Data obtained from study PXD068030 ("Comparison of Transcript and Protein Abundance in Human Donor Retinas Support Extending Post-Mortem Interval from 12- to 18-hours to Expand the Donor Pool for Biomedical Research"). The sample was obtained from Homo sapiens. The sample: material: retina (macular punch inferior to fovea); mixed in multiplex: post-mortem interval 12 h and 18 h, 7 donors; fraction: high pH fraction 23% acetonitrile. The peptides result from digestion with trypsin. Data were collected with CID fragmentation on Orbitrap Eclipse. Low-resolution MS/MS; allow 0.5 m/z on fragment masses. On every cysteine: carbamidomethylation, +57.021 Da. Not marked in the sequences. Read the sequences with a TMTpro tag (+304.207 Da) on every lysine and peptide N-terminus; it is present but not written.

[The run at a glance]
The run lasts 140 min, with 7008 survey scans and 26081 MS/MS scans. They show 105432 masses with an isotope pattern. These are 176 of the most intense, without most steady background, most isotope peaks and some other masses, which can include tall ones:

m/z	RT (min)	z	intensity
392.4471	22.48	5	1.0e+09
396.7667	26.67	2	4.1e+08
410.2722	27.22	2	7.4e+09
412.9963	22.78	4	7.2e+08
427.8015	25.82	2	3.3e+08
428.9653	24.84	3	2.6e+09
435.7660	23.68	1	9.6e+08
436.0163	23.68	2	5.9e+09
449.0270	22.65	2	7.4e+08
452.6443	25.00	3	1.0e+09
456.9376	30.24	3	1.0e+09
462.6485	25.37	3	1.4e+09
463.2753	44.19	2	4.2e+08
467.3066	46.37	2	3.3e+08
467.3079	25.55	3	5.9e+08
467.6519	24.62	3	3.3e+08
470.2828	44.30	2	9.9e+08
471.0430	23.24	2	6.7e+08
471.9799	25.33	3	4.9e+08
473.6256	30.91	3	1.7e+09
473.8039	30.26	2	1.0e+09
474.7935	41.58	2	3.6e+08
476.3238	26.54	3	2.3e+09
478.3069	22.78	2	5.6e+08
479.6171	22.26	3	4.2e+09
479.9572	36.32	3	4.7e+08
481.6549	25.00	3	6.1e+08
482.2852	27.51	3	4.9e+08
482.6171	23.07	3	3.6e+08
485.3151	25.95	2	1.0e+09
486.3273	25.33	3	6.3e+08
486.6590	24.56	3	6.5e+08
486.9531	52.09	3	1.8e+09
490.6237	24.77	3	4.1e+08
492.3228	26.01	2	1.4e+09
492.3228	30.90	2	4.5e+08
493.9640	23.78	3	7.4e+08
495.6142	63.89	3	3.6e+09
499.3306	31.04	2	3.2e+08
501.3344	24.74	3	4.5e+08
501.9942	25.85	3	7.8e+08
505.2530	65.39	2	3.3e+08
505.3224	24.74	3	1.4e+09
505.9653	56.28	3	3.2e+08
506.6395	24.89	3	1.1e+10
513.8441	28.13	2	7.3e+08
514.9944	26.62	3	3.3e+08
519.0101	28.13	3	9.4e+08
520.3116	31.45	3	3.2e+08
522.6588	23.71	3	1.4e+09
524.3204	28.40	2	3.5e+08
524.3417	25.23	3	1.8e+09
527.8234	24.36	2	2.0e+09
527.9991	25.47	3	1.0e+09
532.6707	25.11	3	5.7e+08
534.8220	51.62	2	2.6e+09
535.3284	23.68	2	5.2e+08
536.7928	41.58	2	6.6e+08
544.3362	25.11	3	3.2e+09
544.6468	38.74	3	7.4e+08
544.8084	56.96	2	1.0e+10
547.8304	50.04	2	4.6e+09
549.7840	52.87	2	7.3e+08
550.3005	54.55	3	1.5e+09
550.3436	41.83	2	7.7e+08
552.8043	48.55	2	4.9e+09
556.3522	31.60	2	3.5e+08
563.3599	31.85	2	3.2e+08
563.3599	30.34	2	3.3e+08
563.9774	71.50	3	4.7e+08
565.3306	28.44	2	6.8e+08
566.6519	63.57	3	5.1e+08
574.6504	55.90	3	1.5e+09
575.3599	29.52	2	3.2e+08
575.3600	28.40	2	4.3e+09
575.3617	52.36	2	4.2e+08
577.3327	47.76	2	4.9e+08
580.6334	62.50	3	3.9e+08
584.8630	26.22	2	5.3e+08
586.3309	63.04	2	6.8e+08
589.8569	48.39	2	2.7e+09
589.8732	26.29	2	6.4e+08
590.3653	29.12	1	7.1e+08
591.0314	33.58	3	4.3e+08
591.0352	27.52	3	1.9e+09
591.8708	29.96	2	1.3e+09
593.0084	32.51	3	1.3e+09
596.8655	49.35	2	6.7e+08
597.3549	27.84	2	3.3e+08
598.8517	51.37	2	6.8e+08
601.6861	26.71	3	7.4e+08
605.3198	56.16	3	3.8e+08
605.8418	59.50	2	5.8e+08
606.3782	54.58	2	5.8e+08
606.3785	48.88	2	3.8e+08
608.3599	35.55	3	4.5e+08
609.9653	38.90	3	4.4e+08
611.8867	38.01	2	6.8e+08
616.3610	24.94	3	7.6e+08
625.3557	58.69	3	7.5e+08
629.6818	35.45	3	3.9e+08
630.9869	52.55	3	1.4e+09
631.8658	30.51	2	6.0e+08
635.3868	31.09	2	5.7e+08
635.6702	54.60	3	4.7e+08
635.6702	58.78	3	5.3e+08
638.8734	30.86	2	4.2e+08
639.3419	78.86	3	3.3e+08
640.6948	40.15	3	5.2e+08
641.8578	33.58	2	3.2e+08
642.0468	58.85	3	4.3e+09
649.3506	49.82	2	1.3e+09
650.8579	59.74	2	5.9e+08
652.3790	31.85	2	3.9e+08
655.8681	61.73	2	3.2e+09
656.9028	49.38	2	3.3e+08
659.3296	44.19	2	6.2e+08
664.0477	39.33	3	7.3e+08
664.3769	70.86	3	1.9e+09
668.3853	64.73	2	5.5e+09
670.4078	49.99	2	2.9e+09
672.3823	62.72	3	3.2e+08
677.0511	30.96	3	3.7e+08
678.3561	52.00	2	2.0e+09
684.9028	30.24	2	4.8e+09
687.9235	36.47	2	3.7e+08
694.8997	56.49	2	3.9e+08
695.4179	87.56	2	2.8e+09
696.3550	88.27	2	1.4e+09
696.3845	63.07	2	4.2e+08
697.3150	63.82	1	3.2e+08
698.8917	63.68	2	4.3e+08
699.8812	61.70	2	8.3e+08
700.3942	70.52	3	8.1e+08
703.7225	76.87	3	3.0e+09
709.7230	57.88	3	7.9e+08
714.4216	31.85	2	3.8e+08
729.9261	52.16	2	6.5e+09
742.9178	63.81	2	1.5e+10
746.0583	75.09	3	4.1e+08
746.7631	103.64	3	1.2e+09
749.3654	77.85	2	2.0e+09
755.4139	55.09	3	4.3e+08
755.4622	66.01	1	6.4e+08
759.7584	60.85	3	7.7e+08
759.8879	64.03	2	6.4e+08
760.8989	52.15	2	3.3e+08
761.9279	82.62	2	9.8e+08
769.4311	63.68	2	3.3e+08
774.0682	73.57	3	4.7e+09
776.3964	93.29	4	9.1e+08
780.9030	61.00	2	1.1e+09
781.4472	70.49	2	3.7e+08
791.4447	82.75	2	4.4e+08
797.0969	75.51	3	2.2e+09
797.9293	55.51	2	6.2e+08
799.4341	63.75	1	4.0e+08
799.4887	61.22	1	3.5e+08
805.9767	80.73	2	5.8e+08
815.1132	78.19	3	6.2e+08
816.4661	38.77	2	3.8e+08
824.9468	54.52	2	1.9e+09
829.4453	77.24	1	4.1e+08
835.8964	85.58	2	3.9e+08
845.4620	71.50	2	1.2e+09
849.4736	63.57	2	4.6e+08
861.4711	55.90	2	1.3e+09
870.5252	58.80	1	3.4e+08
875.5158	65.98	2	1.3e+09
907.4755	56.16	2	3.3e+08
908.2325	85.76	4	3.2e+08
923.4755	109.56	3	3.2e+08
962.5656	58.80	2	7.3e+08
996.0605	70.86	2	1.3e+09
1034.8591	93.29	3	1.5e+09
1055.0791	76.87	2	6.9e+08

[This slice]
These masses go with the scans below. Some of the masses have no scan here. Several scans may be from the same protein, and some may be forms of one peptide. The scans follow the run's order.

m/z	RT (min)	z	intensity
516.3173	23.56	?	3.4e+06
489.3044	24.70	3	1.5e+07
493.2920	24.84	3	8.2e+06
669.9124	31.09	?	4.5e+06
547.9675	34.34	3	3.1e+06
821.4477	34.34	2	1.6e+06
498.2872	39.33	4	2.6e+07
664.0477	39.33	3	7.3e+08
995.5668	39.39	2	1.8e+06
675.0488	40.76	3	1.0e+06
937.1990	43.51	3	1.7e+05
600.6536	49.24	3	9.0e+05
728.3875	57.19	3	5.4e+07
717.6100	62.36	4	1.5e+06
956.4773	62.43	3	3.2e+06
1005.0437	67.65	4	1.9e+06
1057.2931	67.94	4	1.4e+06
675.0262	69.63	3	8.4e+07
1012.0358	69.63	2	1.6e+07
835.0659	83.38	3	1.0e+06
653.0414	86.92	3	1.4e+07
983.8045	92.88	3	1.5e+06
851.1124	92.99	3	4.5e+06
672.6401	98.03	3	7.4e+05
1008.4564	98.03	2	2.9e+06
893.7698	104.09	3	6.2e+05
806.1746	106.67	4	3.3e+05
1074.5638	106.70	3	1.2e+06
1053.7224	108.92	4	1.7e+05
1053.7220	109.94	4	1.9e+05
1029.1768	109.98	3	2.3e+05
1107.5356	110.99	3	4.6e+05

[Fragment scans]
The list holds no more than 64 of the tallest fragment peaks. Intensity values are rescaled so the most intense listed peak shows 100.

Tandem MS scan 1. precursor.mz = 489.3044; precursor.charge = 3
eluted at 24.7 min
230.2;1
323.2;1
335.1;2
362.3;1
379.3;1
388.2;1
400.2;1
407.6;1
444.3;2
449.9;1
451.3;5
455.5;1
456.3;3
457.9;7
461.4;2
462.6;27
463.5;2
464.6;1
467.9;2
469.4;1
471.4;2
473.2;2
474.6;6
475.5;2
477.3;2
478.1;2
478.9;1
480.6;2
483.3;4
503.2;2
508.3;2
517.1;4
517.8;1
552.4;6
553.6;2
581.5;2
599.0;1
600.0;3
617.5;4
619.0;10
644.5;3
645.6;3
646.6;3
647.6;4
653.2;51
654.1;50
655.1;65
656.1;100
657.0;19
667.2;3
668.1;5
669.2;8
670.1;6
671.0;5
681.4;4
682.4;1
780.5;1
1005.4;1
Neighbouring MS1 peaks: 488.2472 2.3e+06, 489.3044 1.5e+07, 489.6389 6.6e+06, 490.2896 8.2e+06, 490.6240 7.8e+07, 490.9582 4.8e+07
Peptide: RPQVETK - 0.90
From: Raftlin (RFTN1, Q14699) (or a close relative)
Assigned peaks:
* 451.3 = y1
* 457.9 = b5++
* 503.2 = y6++
* 552.4 = y2
* 553.6 = y2 13C
* 681.4 = y3
* 682.4 = y3 13C

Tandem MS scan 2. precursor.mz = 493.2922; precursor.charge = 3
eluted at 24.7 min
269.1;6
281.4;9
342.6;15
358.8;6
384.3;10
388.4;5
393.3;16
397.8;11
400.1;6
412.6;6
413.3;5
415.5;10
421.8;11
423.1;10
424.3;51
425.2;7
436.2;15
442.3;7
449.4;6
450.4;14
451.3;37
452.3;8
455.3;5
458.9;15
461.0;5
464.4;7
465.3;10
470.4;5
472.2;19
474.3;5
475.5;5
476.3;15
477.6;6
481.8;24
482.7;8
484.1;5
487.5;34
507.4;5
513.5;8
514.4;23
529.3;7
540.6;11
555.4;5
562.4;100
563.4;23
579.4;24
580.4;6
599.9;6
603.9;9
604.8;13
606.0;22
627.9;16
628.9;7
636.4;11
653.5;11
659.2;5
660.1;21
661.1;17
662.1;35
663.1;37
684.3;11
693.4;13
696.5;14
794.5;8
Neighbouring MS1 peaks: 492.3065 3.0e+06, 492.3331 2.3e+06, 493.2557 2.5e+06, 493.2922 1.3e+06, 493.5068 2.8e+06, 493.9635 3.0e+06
Peptide: HLETGGQK - 0.99
From: Golgi-specific brefeldin A-resistance guanine nucleotide exchange factor 1 (GBF1, Q92538)
Assigned peaks:
* 384.3 = b4-H2O++
* 393.3 = b4++
* 397.8 = y5++
* 421.8 = b5++
* 442.3 = b1
* 450.4 = b6++
* 451.3 = y1
* 452.3 = y1 13C
* 487.5 = precursor-H2O+++
* 514.4 = b7++
* 555.4 = b2
* 579.4 = y2
* 580.4 = y2 13C
* 636.4 = y3
* 684.3 = b3
* 693.4 = y4
* 794.5 = y5

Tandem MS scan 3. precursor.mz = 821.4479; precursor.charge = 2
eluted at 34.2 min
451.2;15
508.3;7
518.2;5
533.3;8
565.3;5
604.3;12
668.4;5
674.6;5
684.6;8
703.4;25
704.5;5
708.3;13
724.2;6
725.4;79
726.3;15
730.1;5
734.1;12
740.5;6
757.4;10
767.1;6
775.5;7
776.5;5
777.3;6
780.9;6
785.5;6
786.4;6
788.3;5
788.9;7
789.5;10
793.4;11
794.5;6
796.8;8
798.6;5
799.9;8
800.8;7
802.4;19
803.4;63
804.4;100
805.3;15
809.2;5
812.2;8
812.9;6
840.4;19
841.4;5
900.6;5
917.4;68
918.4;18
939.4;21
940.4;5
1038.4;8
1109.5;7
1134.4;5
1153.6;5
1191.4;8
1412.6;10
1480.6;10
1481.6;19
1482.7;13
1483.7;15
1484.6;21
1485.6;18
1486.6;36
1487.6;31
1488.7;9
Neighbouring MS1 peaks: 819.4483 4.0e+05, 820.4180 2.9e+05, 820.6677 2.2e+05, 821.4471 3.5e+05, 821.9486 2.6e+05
Peptide: GGNAVVDGCGK - 0.99
From: Glutamate--cysteine ligase catalytic subunit (GCLC, P48506)
Assigned peaks:
* 451.2 = y1
* 508.3 = y2
* 533.3 = b3
* 604.3 = b4
* 668.4 = y3
* 703.4 = b5
* 704.5 = b5 13C
* 708.3 = y4-NH3
* 725.4 = y4
* 726.3 = y4 13C
* 802.4 = b6
* 840.4 = y5
* 841.4 = y5 13C
* 917.4 = b7
* 918.4 = b7 13C
* 939.4 = y6
* 940.4 = y6 13C
* 1038.4 = y7
* 1109.5 = y8
* 1134.4 = b9
* 1191.4 = b10

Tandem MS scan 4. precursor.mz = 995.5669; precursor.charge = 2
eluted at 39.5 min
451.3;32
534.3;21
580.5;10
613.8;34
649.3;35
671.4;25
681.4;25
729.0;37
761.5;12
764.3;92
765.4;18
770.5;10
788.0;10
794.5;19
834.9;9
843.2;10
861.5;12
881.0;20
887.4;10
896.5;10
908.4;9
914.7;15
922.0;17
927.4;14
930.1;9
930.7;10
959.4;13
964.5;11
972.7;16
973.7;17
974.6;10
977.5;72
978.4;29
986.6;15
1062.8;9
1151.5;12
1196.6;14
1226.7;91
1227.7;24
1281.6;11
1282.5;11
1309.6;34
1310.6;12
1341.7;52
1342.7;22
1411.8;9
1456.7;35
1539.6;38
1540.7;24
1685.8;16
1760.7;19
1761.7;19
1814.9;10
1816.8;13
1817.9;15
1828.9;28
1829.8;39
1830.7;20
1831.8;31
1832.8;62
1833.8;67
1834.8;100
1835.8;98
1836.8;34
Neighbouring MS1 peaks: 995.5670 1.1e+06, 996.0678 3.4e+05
Peptide: NDDDKLTEK - 0.99
From: Recoverin (RCVRN, P35243)
Assigned peaks:
* 451.3 = y1
* 534.3 = b2
* 580.5 = y2
* 613.8 = y5++
* 649.3 = b3
* 671.4 = y6++
* 681.4 = y3
* 729.0 = y7++
* 764.3 = b4
* 765.4 = b4 13C
* 770.5 = b8++
* 794.5 = y4
* 986.6 = precursor-H2O++
* 1196.6 = b5
* 1226.7 = y5
* 1227.7 = y5 13C
* 1281.6 = a6
* 1309.6 = b6
* 1310.6 = b6 13C
* 1341.7 = y6
* 1342.7 = y6 13C
* 1456.7 = y7
* 1539.6 = b8
* 1540.7 = b8 13C

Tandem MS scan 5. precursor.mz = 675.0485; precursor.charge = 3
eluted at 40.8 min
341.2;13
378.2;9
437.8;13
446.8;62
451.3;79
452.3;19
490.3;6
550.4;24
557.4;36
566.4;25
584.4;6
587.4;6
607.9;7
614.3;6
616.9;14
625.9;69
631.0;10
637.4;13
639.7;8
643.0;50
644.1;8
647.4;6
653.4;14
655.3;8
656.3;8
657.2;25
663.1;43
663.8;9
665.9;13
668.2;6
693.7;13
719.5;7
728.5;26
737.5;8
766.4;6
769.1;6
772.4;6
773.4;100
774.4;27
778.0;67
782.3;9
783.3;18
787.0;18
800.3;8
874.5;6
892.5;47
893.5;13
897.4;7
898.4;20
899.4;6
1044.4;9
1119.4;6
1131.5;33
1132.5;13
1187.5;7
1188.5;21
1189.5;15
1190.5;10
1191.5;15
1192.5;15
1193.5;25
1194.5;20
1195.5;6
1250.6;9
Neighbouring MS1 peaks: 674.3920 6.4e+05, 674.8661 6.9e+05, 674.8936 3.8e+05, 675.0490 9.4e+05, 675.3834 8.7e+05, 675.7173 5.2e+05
Peptide: GGPASVPSSSPGTSVK - 0.90
From: Cytoplasmic dynein 1 light intermediate chain 2 (DYNC1LI2, O43237)
Assigned peaks:
* 446.8 = y6++
* 451.3 = y1
* 452.3 = y1 13C
* 490.3 = y7++
* 550.4 = y2
* 557.4 = b10-H2O++
* 566.4 = b10++
* 587.4 = b4
* 616.9 = y10-H2O++
* 625.9 = y10++
* 637.4 = y3
* 693.7 = b13++
* 728.5 = b14-H2O++
* 737.5 = b14++
* 773.4 = b6
* 774.4 = b6 13C
* 778.0 = b15-H2O++
* 787.0 = b15++
* 874.5 = y6-H2O
* 892.5 = y6
* 893.5 = y6 13C
* 1044.4 = b9
* 1131.5 = b10
* 1132.5 = b10 13C
* 1250.6 = y10

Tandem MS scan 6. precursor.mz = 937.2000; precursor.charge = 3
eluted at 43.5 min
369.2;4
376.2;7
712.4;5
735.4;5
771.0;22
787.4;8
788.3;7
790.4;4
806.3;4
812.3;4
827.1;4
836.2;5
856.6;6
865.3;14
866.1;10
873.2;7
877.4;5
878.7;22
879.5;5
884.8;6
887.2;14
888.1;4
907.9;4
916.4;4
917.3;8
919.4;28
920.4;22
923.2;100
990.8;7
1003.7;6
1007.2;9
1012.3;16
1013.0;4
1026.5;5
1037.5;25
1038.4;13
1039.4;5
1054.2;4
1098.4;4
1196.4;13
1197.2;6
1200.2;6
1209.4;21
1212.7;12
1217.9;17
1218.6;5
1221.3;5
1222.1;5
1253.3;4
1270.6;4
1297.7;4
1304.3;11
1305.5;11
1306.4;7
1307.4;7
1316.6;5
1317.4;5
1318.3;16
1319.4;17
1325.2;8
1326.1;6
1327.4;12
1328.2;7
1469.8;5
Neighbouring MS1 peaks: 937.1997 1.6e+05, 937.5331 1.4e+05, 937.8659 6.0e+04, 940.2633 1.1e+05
Peptide: APVSQPR(cit)VEAKPEVQSQPPR - 0.25; else APVSQ(deam)PRVEAKPEVQSQPPR - 0.10
From: Ras GTPase-activating protein-binding protein 2 (G3BP2, Q9UN86), if the peptide is right
Assigned peaks (top candidate):
* 369.2 = y3
* 376.2 = b1
* 712.4 = y6
* 735.4 = y10++
* 771.0 = y11++
* 787.4 = b5
* 887.2 = b11++
* 923.2 = y8-NH3
* 1012.3 = y15++
* 1037.5 = y9
* 1038.4 = y9 13C
* 1212.7 = b17-NH3++ or b17-H2O++
* 1217.9 = y19++
* 1221.3 = b17++
* 1318.3 = b19++
* 1469.8 = y10

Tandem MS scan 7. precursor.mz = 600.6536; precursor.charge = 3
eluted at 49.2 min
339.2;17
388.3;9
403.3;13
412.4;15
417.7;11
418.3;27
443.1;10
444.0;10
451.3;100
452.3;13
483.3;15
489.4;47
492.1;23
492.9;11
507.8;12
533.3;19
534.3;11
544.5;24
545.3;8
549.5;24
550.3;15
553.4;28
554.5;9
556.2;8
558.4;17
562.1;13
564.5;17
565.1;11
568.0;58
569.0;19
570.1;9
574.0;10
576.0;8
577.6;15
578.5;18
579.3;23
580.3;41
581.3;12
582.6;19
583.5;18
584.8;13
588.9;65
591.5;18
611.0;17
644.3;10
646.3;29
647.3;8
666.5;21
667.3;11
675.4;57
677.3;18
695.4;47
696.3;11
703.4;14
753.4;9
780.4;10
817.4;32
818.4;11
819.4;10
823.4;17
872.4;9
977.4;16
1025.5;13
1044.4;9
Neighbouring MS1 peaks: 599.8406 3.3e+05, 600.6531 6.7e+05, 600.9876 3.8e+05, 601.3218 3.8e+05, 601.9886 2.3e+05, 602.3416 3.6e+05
Peptide: IDLGNCQDEK - 0.99
From: LIM and calponin homology domains-containing protein 1 (LIMCH1, Q9UPQ0)
Assigned peaks:
* 412.4 = y4++
* 418.3 = b1
* 451.3 = y1
* 452.3 = y1 13C
* 489.4 = b6++
* 533.3 = b2
* 549.5 = y6++
* 553.4 = b7++
* 580.3 = y2
* 581.3 = y2 13C
* 611.0 = b8++
* 646.3 = b3
* 647.3 = b3 13C
* 675.4 = b9++
* 677.3 = y3-H2O
* 695.4 = y3
* 696.3 = y3 13C
* 703.4 = b4
* 817.4 = b5
* 818.4 = b5 13C
* 823.4 = y4
* 977.4 = b6

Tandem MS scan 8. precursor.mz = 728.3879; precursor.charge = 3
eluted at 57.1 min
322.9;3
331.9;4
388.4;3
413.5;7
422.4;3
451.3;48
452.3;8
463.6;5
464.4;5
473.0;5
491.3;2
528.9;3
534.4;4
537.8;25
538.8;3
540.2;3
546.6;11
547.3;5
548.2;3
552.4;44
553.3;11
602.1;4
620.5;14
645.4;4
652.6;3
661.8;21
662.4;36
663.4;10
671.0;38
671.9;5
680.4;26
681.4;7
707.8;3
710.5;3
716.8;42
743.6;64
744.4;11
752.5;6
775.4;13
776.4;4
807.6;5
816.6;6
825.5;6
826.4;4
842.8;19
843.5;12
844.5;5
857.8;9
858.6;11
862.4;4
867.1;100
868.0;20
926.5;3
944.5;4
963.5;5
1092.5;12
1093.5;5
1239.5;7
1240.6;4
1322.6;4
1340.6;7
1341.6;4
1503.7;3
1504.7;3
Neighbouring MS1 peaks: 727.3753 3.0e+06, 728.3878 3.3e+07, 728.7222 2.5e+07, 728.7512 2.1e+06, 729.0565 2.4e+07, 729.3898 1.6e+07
Peptide: QNDISTEFTYQTK - 0.99
From: Ribokinase (RBKS, Q9H477)
Assigned peaks:
* 422.4 = y4++
* 451.3 = y1
* 452.3 = y1 13C
* 534.4 = y2-H2O
* 546.6 = y6++ or b7++
* 547.3 = b2
* 552.4 = y2
* 553.3 = y2 13C
* 620.5 = b8++
* 661.8 = y8++ or b9-H2O++
* 671.0 = b9++
* 680.4 = y3
* 681.4 = y3 13C
* 743.6 = b10-H2O++
* 775.4 = b4
* 776.4 = b4 13C
* 816.6 = b11++
* 825.5 = y4-H2O
* 843.5 = y4
* 857.8 = b12-H2O++
* 862.4 = b5
* 867.1 = b12++
* 926.5 = y5-H2O
* 944.5 = y5
* 963.5 = b6
* 1092.5 = b7
* 1093.5 = b7 13C
* 1239.5 = b8
* 1240.6 = b8 13C
* 1322.6 = b9-H2O
* 1340.6 = b9
* 1341.6 = b9 13C
* 1503.7 = b10
* 1504.7 = b10 13C

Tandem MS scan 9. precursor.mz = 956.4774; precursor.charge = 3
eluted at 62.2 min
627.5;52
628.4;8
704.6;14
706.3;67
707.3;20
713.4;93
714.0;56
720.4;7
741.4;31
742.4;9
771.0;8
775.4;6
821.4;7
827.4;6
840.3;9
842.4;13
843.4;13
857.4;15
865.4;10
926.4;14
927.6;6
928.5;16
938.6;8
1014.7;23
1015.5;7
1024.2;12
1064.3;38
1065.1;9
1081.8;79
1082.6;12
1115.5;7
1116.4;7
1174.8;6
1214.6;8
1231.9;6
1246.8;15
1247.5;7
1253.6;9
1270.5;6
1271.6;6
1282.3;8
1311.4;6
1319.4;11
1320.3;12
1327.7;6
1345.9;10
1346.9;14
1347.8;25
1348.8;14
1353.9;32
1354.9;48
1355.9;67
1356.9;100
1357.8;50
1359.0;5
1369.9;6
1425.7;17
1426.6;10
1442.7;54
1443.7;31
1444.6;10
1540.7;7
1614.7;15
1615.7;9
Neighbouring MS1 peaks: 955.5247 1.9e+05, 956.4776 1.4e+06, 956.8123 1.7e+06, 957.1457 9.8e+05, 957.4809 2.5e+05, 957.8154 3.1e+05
Peptide: ASYDTLCVLDGDKDSVNCAR - 0.99
From: Ubiquitin carboxyl-terminal hydrolase 9X (USP9X, Q93008)
Assigned peaks:
* 627.5 = y8++
* 704.6 = y10-H2O++
* 706.3 = y6
* 707.3 = y6 13C
* 713.4 = y10++
* 741.4 = b4 or b11-H2O++
* 771.0 = y11++
* 821.4 = y7
* 827.4 = y12++
* 842.4 = b5
* 1024.2 = b13++
* 1064.3 = y16++
* 1081.8 = b14++
* 1115.5 = b7
* 1174.8 = b16++
* 1214.6 = b8
* 1231.9 = b17++
* 1246.8 = y19++
* 1253.6 = y8
* 1327.7 = b9
* 1425.7 = y10
* 1426.6 = y10 13C
* 1442.7 = b10
* 1443.7 = b10 13C
* 1540.7 = y11
* 1614.7 = b12
* 1615.7 = b12 13C

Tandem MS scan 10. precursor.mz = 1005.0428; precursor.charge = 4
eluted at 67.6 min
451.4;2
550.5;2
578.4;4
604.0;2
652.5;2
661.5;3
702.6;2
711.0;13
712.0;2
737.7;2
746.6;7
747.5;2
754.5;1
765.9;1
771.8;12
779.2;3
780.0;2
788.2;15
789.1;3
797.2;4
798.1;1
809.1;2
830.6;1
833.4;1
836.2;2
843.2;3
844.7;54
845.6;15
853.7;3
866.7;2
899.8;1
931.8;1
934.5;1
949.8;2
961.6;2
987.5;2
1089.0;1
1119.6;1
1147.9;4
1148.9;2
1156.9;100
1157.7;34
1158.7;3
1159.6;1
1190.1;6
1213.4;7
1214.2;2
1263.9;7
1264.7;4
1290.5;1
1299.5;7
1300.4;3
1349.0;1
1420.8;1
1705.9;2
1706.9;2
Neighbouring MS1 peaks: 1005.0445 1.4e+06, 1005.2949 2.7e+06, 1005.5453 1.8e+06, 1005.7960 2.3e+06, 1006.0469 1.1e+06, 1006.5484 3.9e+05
Peptide: ATTPASTANSDVATIPTDTPLKEENEGFVK - 0.99
From: C-Jun-amino-terminal kinase-interacting protein 4 (SPAG9, O60271)
Assigned peaks:
* 451.4 = y1
* 578.4 = b3
* 711.0 = b12++
* 746.6 = b5
* 747.5 = b5 13C
* 771.8 = y15+++
* 788.2 = b14-H2O++
* 844.7 = b15-H2O++ or y9++
* 853.7 = b15++
* 1156.9 = y15++
* 1213.4 = y16++
* 1263.9 = y17++
* 1299.5 = y18++

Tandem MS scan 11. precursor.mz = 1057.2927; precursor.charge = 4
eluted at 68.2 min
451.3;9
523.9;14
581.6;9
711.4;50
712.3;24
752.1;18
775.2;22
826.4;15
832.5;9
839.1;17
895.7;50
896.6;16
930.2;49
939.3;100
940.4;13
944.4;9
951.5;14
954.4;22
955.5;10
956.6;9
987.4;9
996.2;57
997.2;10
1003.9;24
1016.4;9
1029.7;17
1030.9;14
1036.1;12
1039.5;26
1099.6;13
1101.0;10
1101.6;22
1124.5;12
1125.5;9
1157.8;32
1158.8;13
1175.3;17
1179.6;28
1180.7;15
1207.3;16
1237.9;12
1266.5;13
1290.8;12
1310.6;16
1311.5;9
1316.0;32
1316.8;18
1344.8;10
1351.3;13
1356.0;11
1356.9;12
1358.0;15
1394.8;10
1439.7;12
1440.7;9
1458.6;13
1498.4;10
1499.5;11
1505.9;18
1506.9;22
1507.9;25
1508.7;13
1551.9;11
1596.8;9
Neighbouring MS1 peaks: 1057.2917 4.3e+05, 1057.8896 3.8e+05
Peptide: GPVQEDKGEQLSPGGLLCGVGVEGEAVQN(deam)GPASHSR at M+1 - 0.70
From: Raftlin (RFTN1, Q14699), if the peptide is right
Assigned peaks:
* 711.4 = y7
* 712.3 = y7 13C
* 775.2 = b9++
* 826.4 = y8
* 839.1 = b10++
* 895.7 = b11++
* 939.3 = b12++
* 954.4 = y9
* 955.5 = y9 13C
* 1016.4 = b14++
* 1124.5 = y11
* 1125.5 = y11 13C
* 1157.8 = b17++
* 1175.3 = y24++
* 1237.9 = b18++
* 1310.6 = y13
* 1311.5 = y13 13C
* 1316.0 = b20++
* 1351.3 = b35+++
* 1439.7 = y14
* 1440.7 = y14 13C
* 1458.6 = b23++

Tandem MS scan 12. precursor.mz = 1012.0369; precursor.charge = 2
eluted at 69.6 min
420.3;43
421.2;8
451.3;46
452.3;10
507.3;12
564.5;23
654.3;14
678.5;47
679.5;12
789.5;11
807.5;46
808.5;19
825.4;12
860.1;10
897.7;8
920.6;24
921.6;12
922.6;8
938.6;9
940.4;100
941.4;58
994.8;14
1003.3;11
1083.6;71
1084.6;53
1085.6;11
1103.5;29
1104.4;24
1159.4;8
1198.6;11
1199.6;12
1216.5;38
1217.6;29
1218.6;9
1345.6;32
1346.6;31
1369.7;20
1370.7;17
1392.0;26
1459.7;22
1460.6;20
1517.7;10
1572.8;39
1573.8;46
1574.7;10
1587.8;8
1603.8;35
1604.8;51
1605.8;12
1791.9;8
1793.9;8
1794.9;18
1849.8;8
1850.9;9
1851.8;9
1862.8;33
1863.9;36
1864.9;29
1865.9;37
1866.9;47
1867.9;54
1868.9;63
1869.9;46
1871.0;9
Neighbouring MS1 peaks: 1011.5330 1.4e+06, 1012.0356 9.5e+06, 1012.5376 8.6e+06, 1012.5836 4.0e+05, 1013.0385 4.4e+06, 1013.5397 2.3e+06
Peptide: DSFGNDYIENLK - 0.99
From: Ribokinase (RBKS, Q9H477)
Assigned peaks:
* 420.3 = b1
* 421.2 = b1 13C
* 451.3 = y1
* 452.3 = y1 13C
* 507.3 = b2
* 564.5 = y2
* 654.3 = b3
* 678.5 = y3
* 679.5 = y3 13C
* 789.5 = y4-H2O
* 807.5 = y4
* 808.5 = y4 13C
* 825.4 = b5
* 920.6 = y5
* 921.6 = y5 13C
* 940.4 = b6
* 941.4 = b6 13C
* 1003.3 = precursor-H2O++
* 1083.6 = y6
* 1084.6 = y6 13C
* 1103.5 = b7
* 1104.4 = b7 13C
* 1198.6 = y7
* 1199.6 = b8-NH3
* 1216.5 = b8
* 1217.6 = b8 13C
* 1345.6 = b9
* 1346.6 = b9 13C
* 1369.7 = y9
* 1370.7 = y9 13C
* 1459.7 = b10
* 1460.6 = b10 13C
* 1572.8 = b11
* 1573.8 = b11 13C
* 1603.8 = y11

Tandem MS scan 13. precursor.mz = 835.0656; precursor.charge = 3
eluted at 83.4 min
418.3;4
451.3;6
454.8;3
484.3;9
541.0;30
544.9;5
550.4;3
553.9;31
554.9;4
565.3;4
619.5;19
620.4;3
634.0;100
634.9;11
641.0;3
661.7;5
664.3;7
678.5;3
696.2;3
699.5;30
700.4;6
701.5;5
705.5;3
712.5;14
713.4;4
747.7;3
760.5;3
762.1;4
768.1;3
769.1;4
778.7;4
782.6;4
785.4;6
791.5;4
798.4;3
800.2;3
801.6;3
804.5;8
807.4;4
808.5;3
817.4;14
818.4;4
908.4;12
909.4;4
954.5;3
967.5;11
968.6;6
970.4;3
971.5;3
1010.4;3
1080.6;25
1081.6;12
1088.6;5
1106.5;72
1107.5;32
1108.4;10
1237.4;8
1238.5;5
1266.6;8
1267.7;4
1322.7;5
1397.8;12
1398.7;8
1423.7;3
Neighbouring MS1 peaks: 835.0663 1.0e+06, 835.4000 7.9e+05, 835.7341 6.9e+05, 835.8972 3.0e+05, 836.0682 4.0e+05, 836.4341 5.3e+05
Peptide: EEGLAYIWMPTPDM(ox)STEGR - 0.90
From: Laforin (EPM2A, O95278)
Assigned peaks:
* 454.8 = y8++
* 484.3 = b6++
* 541.0 = b7++
* 553.9 = y10++
* 619.5 = y11++
* 634.0 = b8++
* 696.2 = y6
* 699.5 = b9++
* 712.5 = y12++
* 798.4 = b11++
* 804.5 = b5
* 908.4 = y8
* 909.4 = y8 13C
* 967.5 = b6
* 968.6 = b6 13C
* 1080.6 = b7
* 1081.6 = b7 13C
* 1106.5 = y10
* 1107.5 = y10 13C
* 1237.4 = y11
* 1238.5 = y11 13C
* 1266.6 = b8
* 1267.7 = b8 13C
* 1397.8 = b9
* 1398.7 = b9 13C
* 1423.7 = y12

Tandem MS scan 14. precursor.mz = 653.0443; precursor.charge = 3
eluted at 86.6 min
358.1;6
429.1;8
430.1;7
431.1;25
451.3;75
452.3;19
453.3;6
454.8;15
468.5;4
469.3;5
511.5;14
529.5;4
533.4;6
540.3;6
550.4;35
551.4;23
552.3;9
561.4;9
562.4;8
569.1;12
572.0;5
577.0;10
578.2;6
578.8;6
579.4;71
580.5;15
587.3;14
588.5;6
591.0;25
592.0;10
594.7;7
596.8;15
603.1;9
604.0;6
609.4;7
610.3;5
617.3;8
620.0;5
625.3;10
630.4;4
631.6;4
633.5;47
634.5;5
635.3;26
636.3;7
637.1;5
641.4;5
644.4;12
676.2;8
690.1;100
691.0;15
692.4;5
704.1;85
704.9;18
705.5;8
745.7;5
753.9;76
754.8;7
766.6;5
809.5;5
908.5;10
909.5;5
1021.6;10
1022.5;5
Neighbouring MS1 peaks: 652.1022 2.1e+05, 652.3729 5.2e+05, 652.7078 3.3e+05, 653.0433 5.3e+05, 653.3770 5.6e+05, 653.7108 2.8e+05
Peptide: EVEFVLDEIQK - 0.99
From: Attractin-like protein 1 (ATRNL1, Q5VV63)
Assigned peaks:
* 451.3 = y1
* 452.3 = y1 13C
* 454.8 = b5++
* 511.5 = b6++
* 533.4 = b2
* 561.4 = y2-H2O
* 569.1 = b7++
* 579.4 = y2
* 580.5 = y2 13C
* 633.5 = b8++
* 644.4 = b3-H2O
* 690.1 = b9++
* 692.4 = y3
* 704.1 = y9-H2O++
* 753.9 = b10++
* 809.5 = b4
* 908.5 = b5
* 909.5 = b5 13C
* 1021.6 = b6
* 1022.5 = b6 13C

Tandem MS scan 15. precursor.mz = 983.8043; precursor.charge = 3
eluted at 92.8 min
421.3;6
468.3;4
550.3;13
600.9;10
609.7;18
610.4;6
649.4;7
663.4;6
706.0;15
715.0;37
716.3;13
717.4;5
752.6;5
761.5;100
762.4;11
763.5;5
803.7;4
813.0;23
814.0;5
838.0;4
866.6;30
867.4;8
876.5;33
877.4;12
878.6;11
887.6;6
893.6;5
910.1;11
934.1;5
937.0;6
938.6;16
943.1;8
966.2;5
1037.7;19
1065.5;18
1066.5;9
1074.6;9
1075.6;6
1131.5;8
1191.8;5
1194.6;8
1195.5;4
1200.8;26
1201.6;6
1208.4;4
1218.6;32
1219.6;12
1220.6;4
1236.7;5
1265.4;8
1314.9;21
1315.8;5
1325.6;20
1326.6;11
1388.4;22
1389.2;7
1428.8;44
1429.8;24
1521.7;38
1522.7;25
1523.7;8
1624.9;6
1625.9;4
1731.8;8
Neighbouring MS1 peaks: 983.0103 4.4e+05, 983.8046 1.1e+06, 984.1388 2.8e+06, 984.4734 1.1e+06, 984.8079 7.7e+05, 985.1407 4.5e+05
Peptide: YTFCPTGSPIPVMEGDDDIEVFR - 0.99
From: Bis(monoacylglycero)phosphate synthase CLN5 (CLN5, O75503)
Assigned peaks:
* 421.3 = y3
* 468.3 = b1
* 550.3 = y4
* 715.0 = b10++
* 716.3 = b3
* 717.4 = b3 13C
* 761.5 = y13++
* 813.0 = b12++
* 866.6 = y15++
* 876.5 = b4
* 877.4 = b4 13C
* 893.6 = y7
* 910.1 = y16++
* 934.1 = b14-H2O++
* 938.6 = y17++
* 943.1 = b14++
* 1037.7 = y19++
* 1065.5 = y9
* 1066.5 = y9 13C
* 1074.6 = b6
* 1075.6 = b6 13C
* 1131.5 = b7
* 1194.6 = y10
* 1195.5 = y10 13C
* 1200.8 = b19++
* 1218.6 = b8
* 1219.6 = b8 13C
* 1265.4 = b20++
* 1314.9 = b21++
* 1325.6 = y11
* 1326.6 = y11 13C
* 1388.4 = b22++
* 1428.8 = b10
* 1429.8 = b10 13C
* 1521.7 = y13
* 1522.7 = y13 13C
* 1624.9 = b12
* 1625.9 = b12 13C
* 1731.8 = y15

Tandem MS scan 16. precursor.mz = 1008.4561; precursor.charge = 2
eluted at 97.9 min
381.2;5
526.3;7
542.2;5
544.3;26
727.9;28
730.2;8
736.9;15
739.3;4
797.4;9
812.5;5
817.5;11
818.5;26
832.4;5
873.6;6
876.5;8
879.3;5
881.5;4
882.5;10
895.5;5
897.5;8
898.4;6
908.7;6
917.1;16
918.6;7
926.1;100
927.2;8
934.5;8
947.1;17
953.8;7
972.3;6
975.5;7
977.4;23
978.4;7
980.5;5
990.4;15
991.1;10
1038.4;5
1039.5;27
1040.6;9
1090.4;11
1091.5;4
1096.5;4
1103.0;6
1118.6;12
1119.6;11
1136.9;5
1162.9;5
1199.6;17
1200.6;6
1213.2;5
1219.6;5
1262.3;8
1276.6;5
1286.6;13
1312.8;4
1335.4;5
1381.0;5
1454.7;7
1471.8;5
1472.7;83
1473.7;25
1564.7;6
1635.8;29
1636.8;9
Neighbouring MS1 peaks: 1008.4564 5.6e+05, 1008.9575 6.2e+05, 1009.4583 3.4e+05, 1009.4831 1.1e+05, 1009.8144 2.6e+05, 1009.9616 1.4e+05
Peptide: FSEEELCSWYQSF - 0.99
From: Recoverin (RCVRN, P35243)
Assigned peaks:
* 381.2 = y3
* 526.3 = y4-H2O
* 544.3 = y4
* 797.4 = b4
* 817.5 = y6
* 977.4 = y7
* 978.4 = y7 13C
* 1039.5 = b6
* 1040.6 = b6 13C
* 1090.4 = y8
* 1091.5 = y8 13C
* 1199.6 = b7
* 1200.6 = b7 13C
* 1219.6 = y9
* 1286.6 = b8
* 1454.7 = b9-H2O
* 1472.7 = b9
* 1473.7 = b9 13C
* 1564.7 = y12
* 1635.8 = b10
* 1636.8 = b10 13C

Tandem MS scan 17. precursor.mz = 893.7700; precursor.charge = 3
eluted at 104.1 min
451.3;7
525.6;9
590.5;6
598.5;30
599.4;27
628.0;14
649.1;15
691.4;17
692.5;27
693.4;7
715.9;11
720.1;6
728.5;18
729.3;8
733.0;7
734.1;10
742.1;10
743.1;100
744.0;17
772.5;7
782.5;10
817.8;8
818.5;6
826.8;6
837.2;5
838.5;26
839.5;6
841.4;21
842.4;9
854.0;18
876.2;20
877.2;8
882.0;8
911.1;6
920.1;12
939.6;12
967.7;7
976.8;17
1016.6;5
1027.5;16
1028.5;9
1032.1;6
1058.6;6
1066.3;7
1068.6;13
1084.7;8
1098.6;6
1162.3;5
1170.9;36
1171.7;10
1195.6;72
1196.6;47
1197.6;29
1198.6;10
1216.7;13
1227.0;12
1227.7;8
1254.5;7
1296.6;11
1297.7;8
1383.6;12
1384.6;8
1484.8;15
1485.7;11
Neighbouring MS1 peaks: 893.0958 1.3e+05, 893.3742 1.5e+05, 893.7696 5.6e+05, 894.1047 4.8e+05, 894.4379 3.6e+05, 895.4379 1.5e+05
Peptide: ADSIFTEEGETPAWLEQMIAH - 0.99
From: Negative elongation factor C/D (NELFCD, Q8IXH7)
Assigned peaks:
* 598.5 = y10++
* 628.0 = b9++
* 649.1 = y11++
* 691.4 = b4
* 692.5 = b10++
* 728.5 = y6
* 729.3 = y6 13C
* 733.0 = y13-H2O++
* 734.1 = b11-H2O++
* 742.1 = y13++
* 743.1 = b11++
* 782.5 = b12-H2O++
* 838.5 = b5
* 839.5 = b5 13C
* 841.4 = y7
* 842.4 = y7 13C
* 911.1 = b14-H2O++
* 920.1 = b14++
* 939.6 = b6
* 967.7 = b15-H2O++
* 976.8 = b15++
* 1027.5 = y8
* 1028.5 = y8 13C
* 1032.1 = b16-H2O++
* 1068.6 = b7
* 1098.6 = y9
* 1170.9 = b18++
* 1195.6 = y10
* 1196.6 = y10 13C
* 1227.0 = b19++
* 1296.6 = y11
* 1297.7 = y11 13C
* 1383.6 = b10
* 1384.6 = b10 13C
* 1484.8 = b11
* 1485.7 = b11 13C

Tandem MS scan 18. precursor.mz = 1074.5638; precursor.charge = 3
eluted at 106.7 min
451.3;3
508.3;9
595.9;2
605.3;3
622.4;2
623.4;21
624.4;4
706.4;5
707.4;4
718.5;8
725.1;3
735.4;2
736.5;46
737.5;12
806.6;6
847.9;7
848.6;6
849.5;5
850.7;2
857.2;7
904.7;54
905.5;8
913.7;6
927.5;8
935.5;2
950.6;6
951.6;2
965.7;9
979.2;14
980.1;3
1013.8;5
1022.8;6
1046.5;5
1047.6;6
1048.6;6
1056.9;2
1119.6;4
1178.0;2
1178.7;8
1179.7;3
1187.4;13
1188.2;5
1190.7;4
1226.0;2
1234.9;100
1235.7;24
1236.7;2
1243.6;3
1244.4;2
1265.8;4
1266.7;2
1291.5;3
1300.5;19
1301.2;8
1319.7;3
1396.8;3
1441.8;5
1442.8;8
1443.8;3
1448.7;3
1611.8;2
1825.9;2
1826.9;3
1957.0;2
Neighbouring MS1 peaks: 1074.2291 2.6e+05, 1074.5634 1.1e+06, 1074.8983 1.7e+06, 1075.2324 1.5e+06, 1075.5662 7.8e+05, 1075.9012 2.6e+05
Peptide: AQNSTELAAEEYTLMSIDTIIN(deam)GK - 0.95
From: Glutamate--cysteine ligase catalytic subunit (GCLC, P48506)
Assigned peaks:
* 451.3 = y1
* 508.3 = y2
* 605.3 = y3-H2O
* 623.4 = y3
* 624.4 = y3 13C
* 718.5 = y4-H2O
* 736.5 = y4
* 737.5 = y4 13C
* 847.9 = b13-H2O++
* 857.2 = b13++
* 904.7 = b14-H2O++
* 913.7 = b14++
* 935.5 = b6
* 950.6 = y6
* 951.6 = y6 13C
* 979.2 = b15++
* 1047.6 = y7-H2O
* 1119.6 = b8
* 1178.7 = y8
* 1179.7 = y8 13C
* 1187.4 = b19++
* 1190.7 = b9
* 1234.9 = b20-H2O++
* 1243.6 = b20++
* 1265.8 = y9
* 1266.7 = y9 13C
* 1300.5 = b21++
* 1319.7 = b10
* 1396.8 = y10
* 1448.7 = b11
* 1611.8 = b12
* 1825.9 = b14
* 1826.9 = b14 13C
* 1957.0 = b15

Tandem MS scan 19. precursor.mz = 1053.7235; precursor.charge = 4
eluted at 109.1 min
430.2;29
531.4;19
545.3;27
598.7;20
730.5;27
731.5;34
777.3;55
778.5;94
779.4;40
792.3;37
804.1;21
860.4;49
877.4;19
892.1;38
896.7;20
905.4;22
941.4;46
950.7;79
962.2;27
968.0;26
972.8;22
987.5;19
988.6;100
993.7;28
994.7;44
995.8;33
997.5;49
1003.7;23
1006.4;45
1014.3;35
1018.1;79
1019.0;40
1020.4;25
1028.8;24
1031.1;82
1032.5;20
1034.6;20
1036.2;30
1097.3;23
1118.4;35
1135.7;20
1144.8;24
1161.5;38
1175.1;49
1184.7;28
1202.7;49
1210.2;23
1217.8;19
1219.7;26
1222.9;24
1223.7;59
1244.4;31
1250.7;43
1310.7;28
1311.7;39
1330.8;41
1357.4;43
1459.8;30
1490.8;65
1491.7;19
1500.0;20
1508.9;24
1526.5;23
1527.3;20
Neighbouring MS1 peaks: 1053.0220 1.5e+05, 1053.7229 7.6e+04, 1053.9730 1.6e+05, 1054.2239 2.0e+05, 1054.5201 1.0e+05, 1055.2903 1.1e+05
Peptide: SMN(deam)GALAFVDTSDCTVM(ox)NIAEHYMASDVEWDPTGR - 0.75
From: Eukaryotic translation initiation factor 3 subunit B (EIF3B, P55884), if the peptide is right
Assigned peaks:
* 430.2 = y4
* 545.3 = y5
* 731.5 = y6
* 860.4 = y7
* 905.4 = y23+++
* 968.0 = y25+++
* 1006.4 = y26+++
* 1118.4 = b18++
* 1161.5 = y10
* 1175.1 = b19++
* 1219.7 = y21++
* 1311.7 = b10
* 1357.4 = y23++
* 1490.8 = b24++
* 1508.9 = y26++
* 1526.5 = y13 or b25++

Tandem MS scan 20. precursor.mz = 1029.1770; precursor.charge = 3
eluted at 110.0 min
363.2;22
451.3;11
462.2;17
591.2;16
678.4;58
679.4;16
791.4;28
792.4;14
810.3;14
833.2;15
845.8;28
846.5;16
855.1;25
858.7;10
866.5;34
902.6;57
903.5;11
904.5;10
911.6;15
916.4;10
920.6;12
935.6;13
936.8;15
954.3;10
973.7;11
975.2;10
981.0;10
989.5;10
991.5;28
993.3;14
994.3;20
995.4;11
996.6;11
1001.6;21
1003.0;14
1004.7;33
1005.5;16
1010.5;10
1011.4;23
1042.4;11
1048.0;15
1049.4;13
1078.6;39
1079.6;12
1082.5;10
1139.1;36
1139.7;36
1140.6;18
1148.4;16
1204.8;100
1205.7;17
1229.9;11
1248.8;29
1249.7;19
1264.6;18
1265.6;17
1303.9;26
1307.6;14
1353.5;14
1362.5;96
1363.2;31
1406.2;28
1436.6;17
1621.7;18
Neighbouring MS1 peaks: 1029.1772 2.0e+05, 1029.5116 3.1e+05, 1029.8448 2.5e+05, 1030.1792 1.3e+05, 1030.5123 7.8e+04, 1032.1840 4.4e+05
Peptide: AAGDLTSEEEEGQSLWSSILSEVSTR - 0.99
From: Cytoplasmic dynein 1 light intermediate chain 2 (DYNC1LI2, O43237)
Assigned peaks:
* 363.2 = y3
* 462.2 = y4
* 591.2 = y5
* 678.4 = y6
* 679.4 = y6 13C
* 791.4 = y7
* 792.4 = y7 13C
* 855.1 = b14++
* 902.6 = b15-H2O++
* 904.5 = y8
* 911.6 = b15++
* 920.6 = b7
* 954.3 = y17++
* 991.5 = y9
* 1004.7 = b16++
* 1048.0 = b17++
* 1049.4 = b8
* 1078.6 = y10
* 1079.6 = y10 13C
* 1082.5 = b18-H2O++
* 1139.1 = b19-H2O++
* 1148.4 = b19++
* 1204.8 = b20++
* 1264.6 = y11
* 1265.6 = y11 13C
* 1307.6 = b10
* 1362.5 = b23++
* 1406.2 = b24++
* 1436.6 = b11
* 1621.7 = b13

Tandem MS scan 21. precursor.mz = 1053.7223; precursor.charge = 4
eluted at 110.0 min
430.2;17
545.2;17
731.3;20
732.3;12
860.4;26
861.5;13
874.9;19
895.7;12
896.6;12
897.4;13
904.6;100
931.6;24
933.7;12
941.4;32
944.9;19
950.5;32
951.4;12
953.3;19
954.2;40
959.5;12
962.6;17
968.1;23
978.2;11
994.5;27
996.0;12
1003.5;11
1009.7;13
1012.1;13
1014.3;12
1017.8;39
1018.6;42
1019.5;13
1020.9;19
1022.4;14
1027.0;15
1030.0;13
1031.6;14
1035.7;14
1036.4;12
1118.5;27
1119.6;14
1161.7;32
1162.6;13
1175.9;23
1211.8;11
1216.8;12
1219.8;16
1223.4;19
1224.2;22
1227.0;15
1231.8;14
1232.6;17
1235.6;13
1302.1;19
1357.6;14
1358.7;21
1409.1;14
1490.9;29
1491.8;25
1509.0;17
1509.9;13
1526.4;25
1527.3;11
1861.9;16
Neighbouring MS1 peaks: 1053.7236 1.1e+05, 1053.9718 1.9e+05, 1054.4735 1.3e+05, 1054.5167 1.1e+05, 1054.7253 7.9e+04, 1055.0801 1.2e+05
Peptide: SM(ox)N(deam)GALAFVDTSDCTVMNIAEHYMASDVEWDPTGR - 0.50; else SMN(deam)GALAFVDTSDCTVM(ox)NIAEHYMASDVEWDPTGR - 0.35
From: Eukaryotic translation initiation factor 3 subunit B (EIF3B, P55884), if the peptide is right
Assigned peaks (top candidate):
* 430.2 = y4
* 545.2 = y5
* 731.3 = y6
* 732.3 = y6 13C
* 860.4 = y7
* 861.5 = y7 13C
* 941.4 = y8-H2O
* 959.5 = y8
* 962.6 = y25+++
* 1118.5 = b18++
* 1211.8 = y21++
* 1232.6 = y11
* 1490.9 = b24++
* 1526.4 = b25++ or y13

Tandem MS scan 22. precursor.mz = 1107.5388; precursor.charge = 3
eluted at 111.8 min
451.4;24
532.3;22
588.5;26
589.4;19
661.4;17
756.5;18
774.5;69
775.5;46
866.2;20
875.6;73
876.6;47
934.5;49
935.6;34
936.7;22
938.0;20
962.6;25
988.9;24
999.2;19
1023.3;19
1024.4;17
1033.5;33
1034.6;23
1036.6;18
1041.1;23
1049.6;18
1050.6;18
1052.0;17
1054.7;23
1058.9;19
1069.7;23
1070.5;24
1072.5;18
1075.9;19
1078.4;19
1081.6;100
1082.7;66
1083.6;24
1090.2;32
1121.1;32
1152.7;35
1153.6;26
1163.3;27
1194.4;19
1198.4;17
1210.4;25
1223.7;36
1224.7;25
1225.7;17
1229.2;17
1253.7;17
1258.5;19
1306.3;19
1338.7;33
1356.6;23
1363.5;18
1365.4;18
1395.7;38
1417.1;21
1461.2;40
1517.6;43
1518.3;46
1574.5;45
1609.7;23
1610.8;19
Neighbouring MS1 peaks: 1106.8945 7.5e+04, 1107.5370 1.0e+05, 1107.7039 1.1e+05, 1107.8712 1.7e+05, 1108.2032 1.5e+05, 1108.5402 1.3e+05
Peptide: ALVSVTPDEETYDEEDAAFCLEMLLR - 0.99
From: Golgi-specific brefeldin A-resistance guanine nucleotide exchange factor 1 (GBF1, Q92538)
Assigned peaks:
* 532.3 = y4
* 588.5 = b3
* 661.4 = y5
* 756.5 = y6-H2O or b5-H2O
* 774.5 = y6 or b5
* 875.6 = b6
* 876.6 = b6 13C
* 934.5 = y7
* 935.6 = y7 13C
* 938.0 = y15++
* 988.9 = y16++
* 1049.6 = b16++
* 1069.7 = b8-H2O
* 1081.6 = y8
* 1082.7 = y8 13C
* 1152.7 = y9
* 1153.6 = y9 13C
* 1194.4 = b19++
* 1223.7 = y10
* 1224.7 = y10 13C
* 1338.7 = y11
* 1417.1 = y24++
* 1517.6 = b24++

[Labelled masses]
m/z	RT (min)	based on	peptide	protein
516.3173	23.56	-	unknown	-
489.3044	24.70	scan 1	RPQVETK	RFTN1 (or a close relative)
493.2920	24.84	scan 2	HLETGGQK	GBF1
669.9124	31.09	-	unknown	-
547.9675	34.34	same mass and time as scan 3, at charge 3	GGNAVVDGCGK	GCLC
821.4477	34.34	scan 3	GGNAVVDGCGK	GCLC
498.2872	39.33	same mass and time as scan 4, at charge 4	NDDDKLTEK	RCVRN
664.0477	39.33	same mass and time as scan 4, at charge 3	NDDDKLTEK	RCVRN
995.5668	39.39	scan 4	NDDDKLTEK	RCVRN
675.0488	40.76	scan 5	GGPASVPSSSPGTSVK	DYNC1LI2
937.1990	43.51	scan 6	APVSQPR(cit)VEAKPEVQSQPPR (only a guess)	G3BP2, if the peptide is right
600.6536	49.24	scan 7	IDLGNCQDEK	LIMCH1
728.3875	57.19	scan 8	QNDISTEFTYQTK	RBKS
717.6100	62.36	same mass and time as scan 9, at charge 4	ASYDTLCVLDGDKDSVNCAR	USP9X
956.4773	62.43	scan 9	ASYDTLCVLDGDKDSVNCAR	USP9X
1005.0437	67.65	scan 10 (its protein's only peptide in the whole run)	ATTPASTANSDVATIPTDTPLKEENEGFVK	SPAG9 (rests on one peptide)
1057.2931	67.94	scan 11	GPVQEDKGEQLSPGGLLCGVGVEGEAVQN(deam)GPASHSR at M+1 (uncertain)	RFTN1, if the peptide is right
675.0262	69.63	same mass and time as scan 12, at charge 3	DSFGNDYIENLK	RBKS
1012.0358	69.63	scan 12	DSFGNDYIENLK	RBKS
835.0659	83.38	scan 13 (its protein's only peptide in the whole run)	EEGLAYIWMPTPDM(ox)STEGR	EPM2A (rests on one peptide)
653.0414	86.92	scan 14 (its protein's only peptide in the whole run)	EVEFVLDEIQK	ATRNL1 (rests on one peptide)
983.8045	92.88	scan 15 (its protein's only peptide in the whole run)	YTFCPTGSPIPVMEGDDDIEVFR	CLN5 (rests on one peptide)
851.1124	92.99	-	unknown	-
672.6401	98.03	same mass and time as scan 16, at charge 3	FSEEELCSWYQSF	RCVRN
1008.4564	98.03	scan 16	FSEEELCSWYQSF	RCVRN
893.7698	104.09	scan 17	ADSIFTEEGETPAWLEQMIAH	NELFCD
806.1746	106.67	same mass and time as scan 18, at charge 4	AQNSTELAAEEYTLMSIDTIIN(deam)GK	GCLC
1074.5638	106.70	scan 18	AQNSTELAAEEYTLMSIDTIIN(deam)GK	GCLC
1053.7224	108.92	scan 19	SMN(deam)GALAFVDTSDCTVM(ox)NIAEHYMASDVEWDPTGR (uncertain)	EIF3B, if the peptide is right
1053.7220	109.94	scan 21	SM(ox)N(deam)GALAFVDTSDCTVMNIAEHYMASDVEWDPTGR (only a guess)	EIF3B, if the peptide is right
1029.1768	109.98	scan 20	AAGDLTSEEEEGQSLWSSILSEVSTR	DYNC1LI2
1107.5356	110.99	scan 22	ALVSVTPDEETYDEEDAAFCLEMLLR	GBF1

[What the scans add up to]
- Scans 2 and 22: 2 peptides of Golgi-specific brefeldin A-resistance guanine nucleotide exchange factor 1 (GBF1, Q92538). These scans cover residues 1138-1163 and 1523-1530 of its 1860 residues.
- Scans 3 and 18: 2 peptides of Glutamate--cysteine ligase catalytic subunit (GCLC, P48506). These scans cover residues 493-527 of its 637 residues.
- Scans 4 and 16: 2 peptides of Recoverin (RCVRN, P35243). These scans cover residues 23-35 and 162-170 of its 200 residues.
- Scans 5 and 20: 2 peptides of Cytoplasmic dynein 1 light intermediate chain 2 (DYNC1LI2, O43237). These scans cover residues 21-46 and 398-413 of its 492 residues.
- Scans 8 and 12: 2 peptides of Ribokinase (RBKS, Q9H477). These scans cover residues 78-102 of its 322 residues.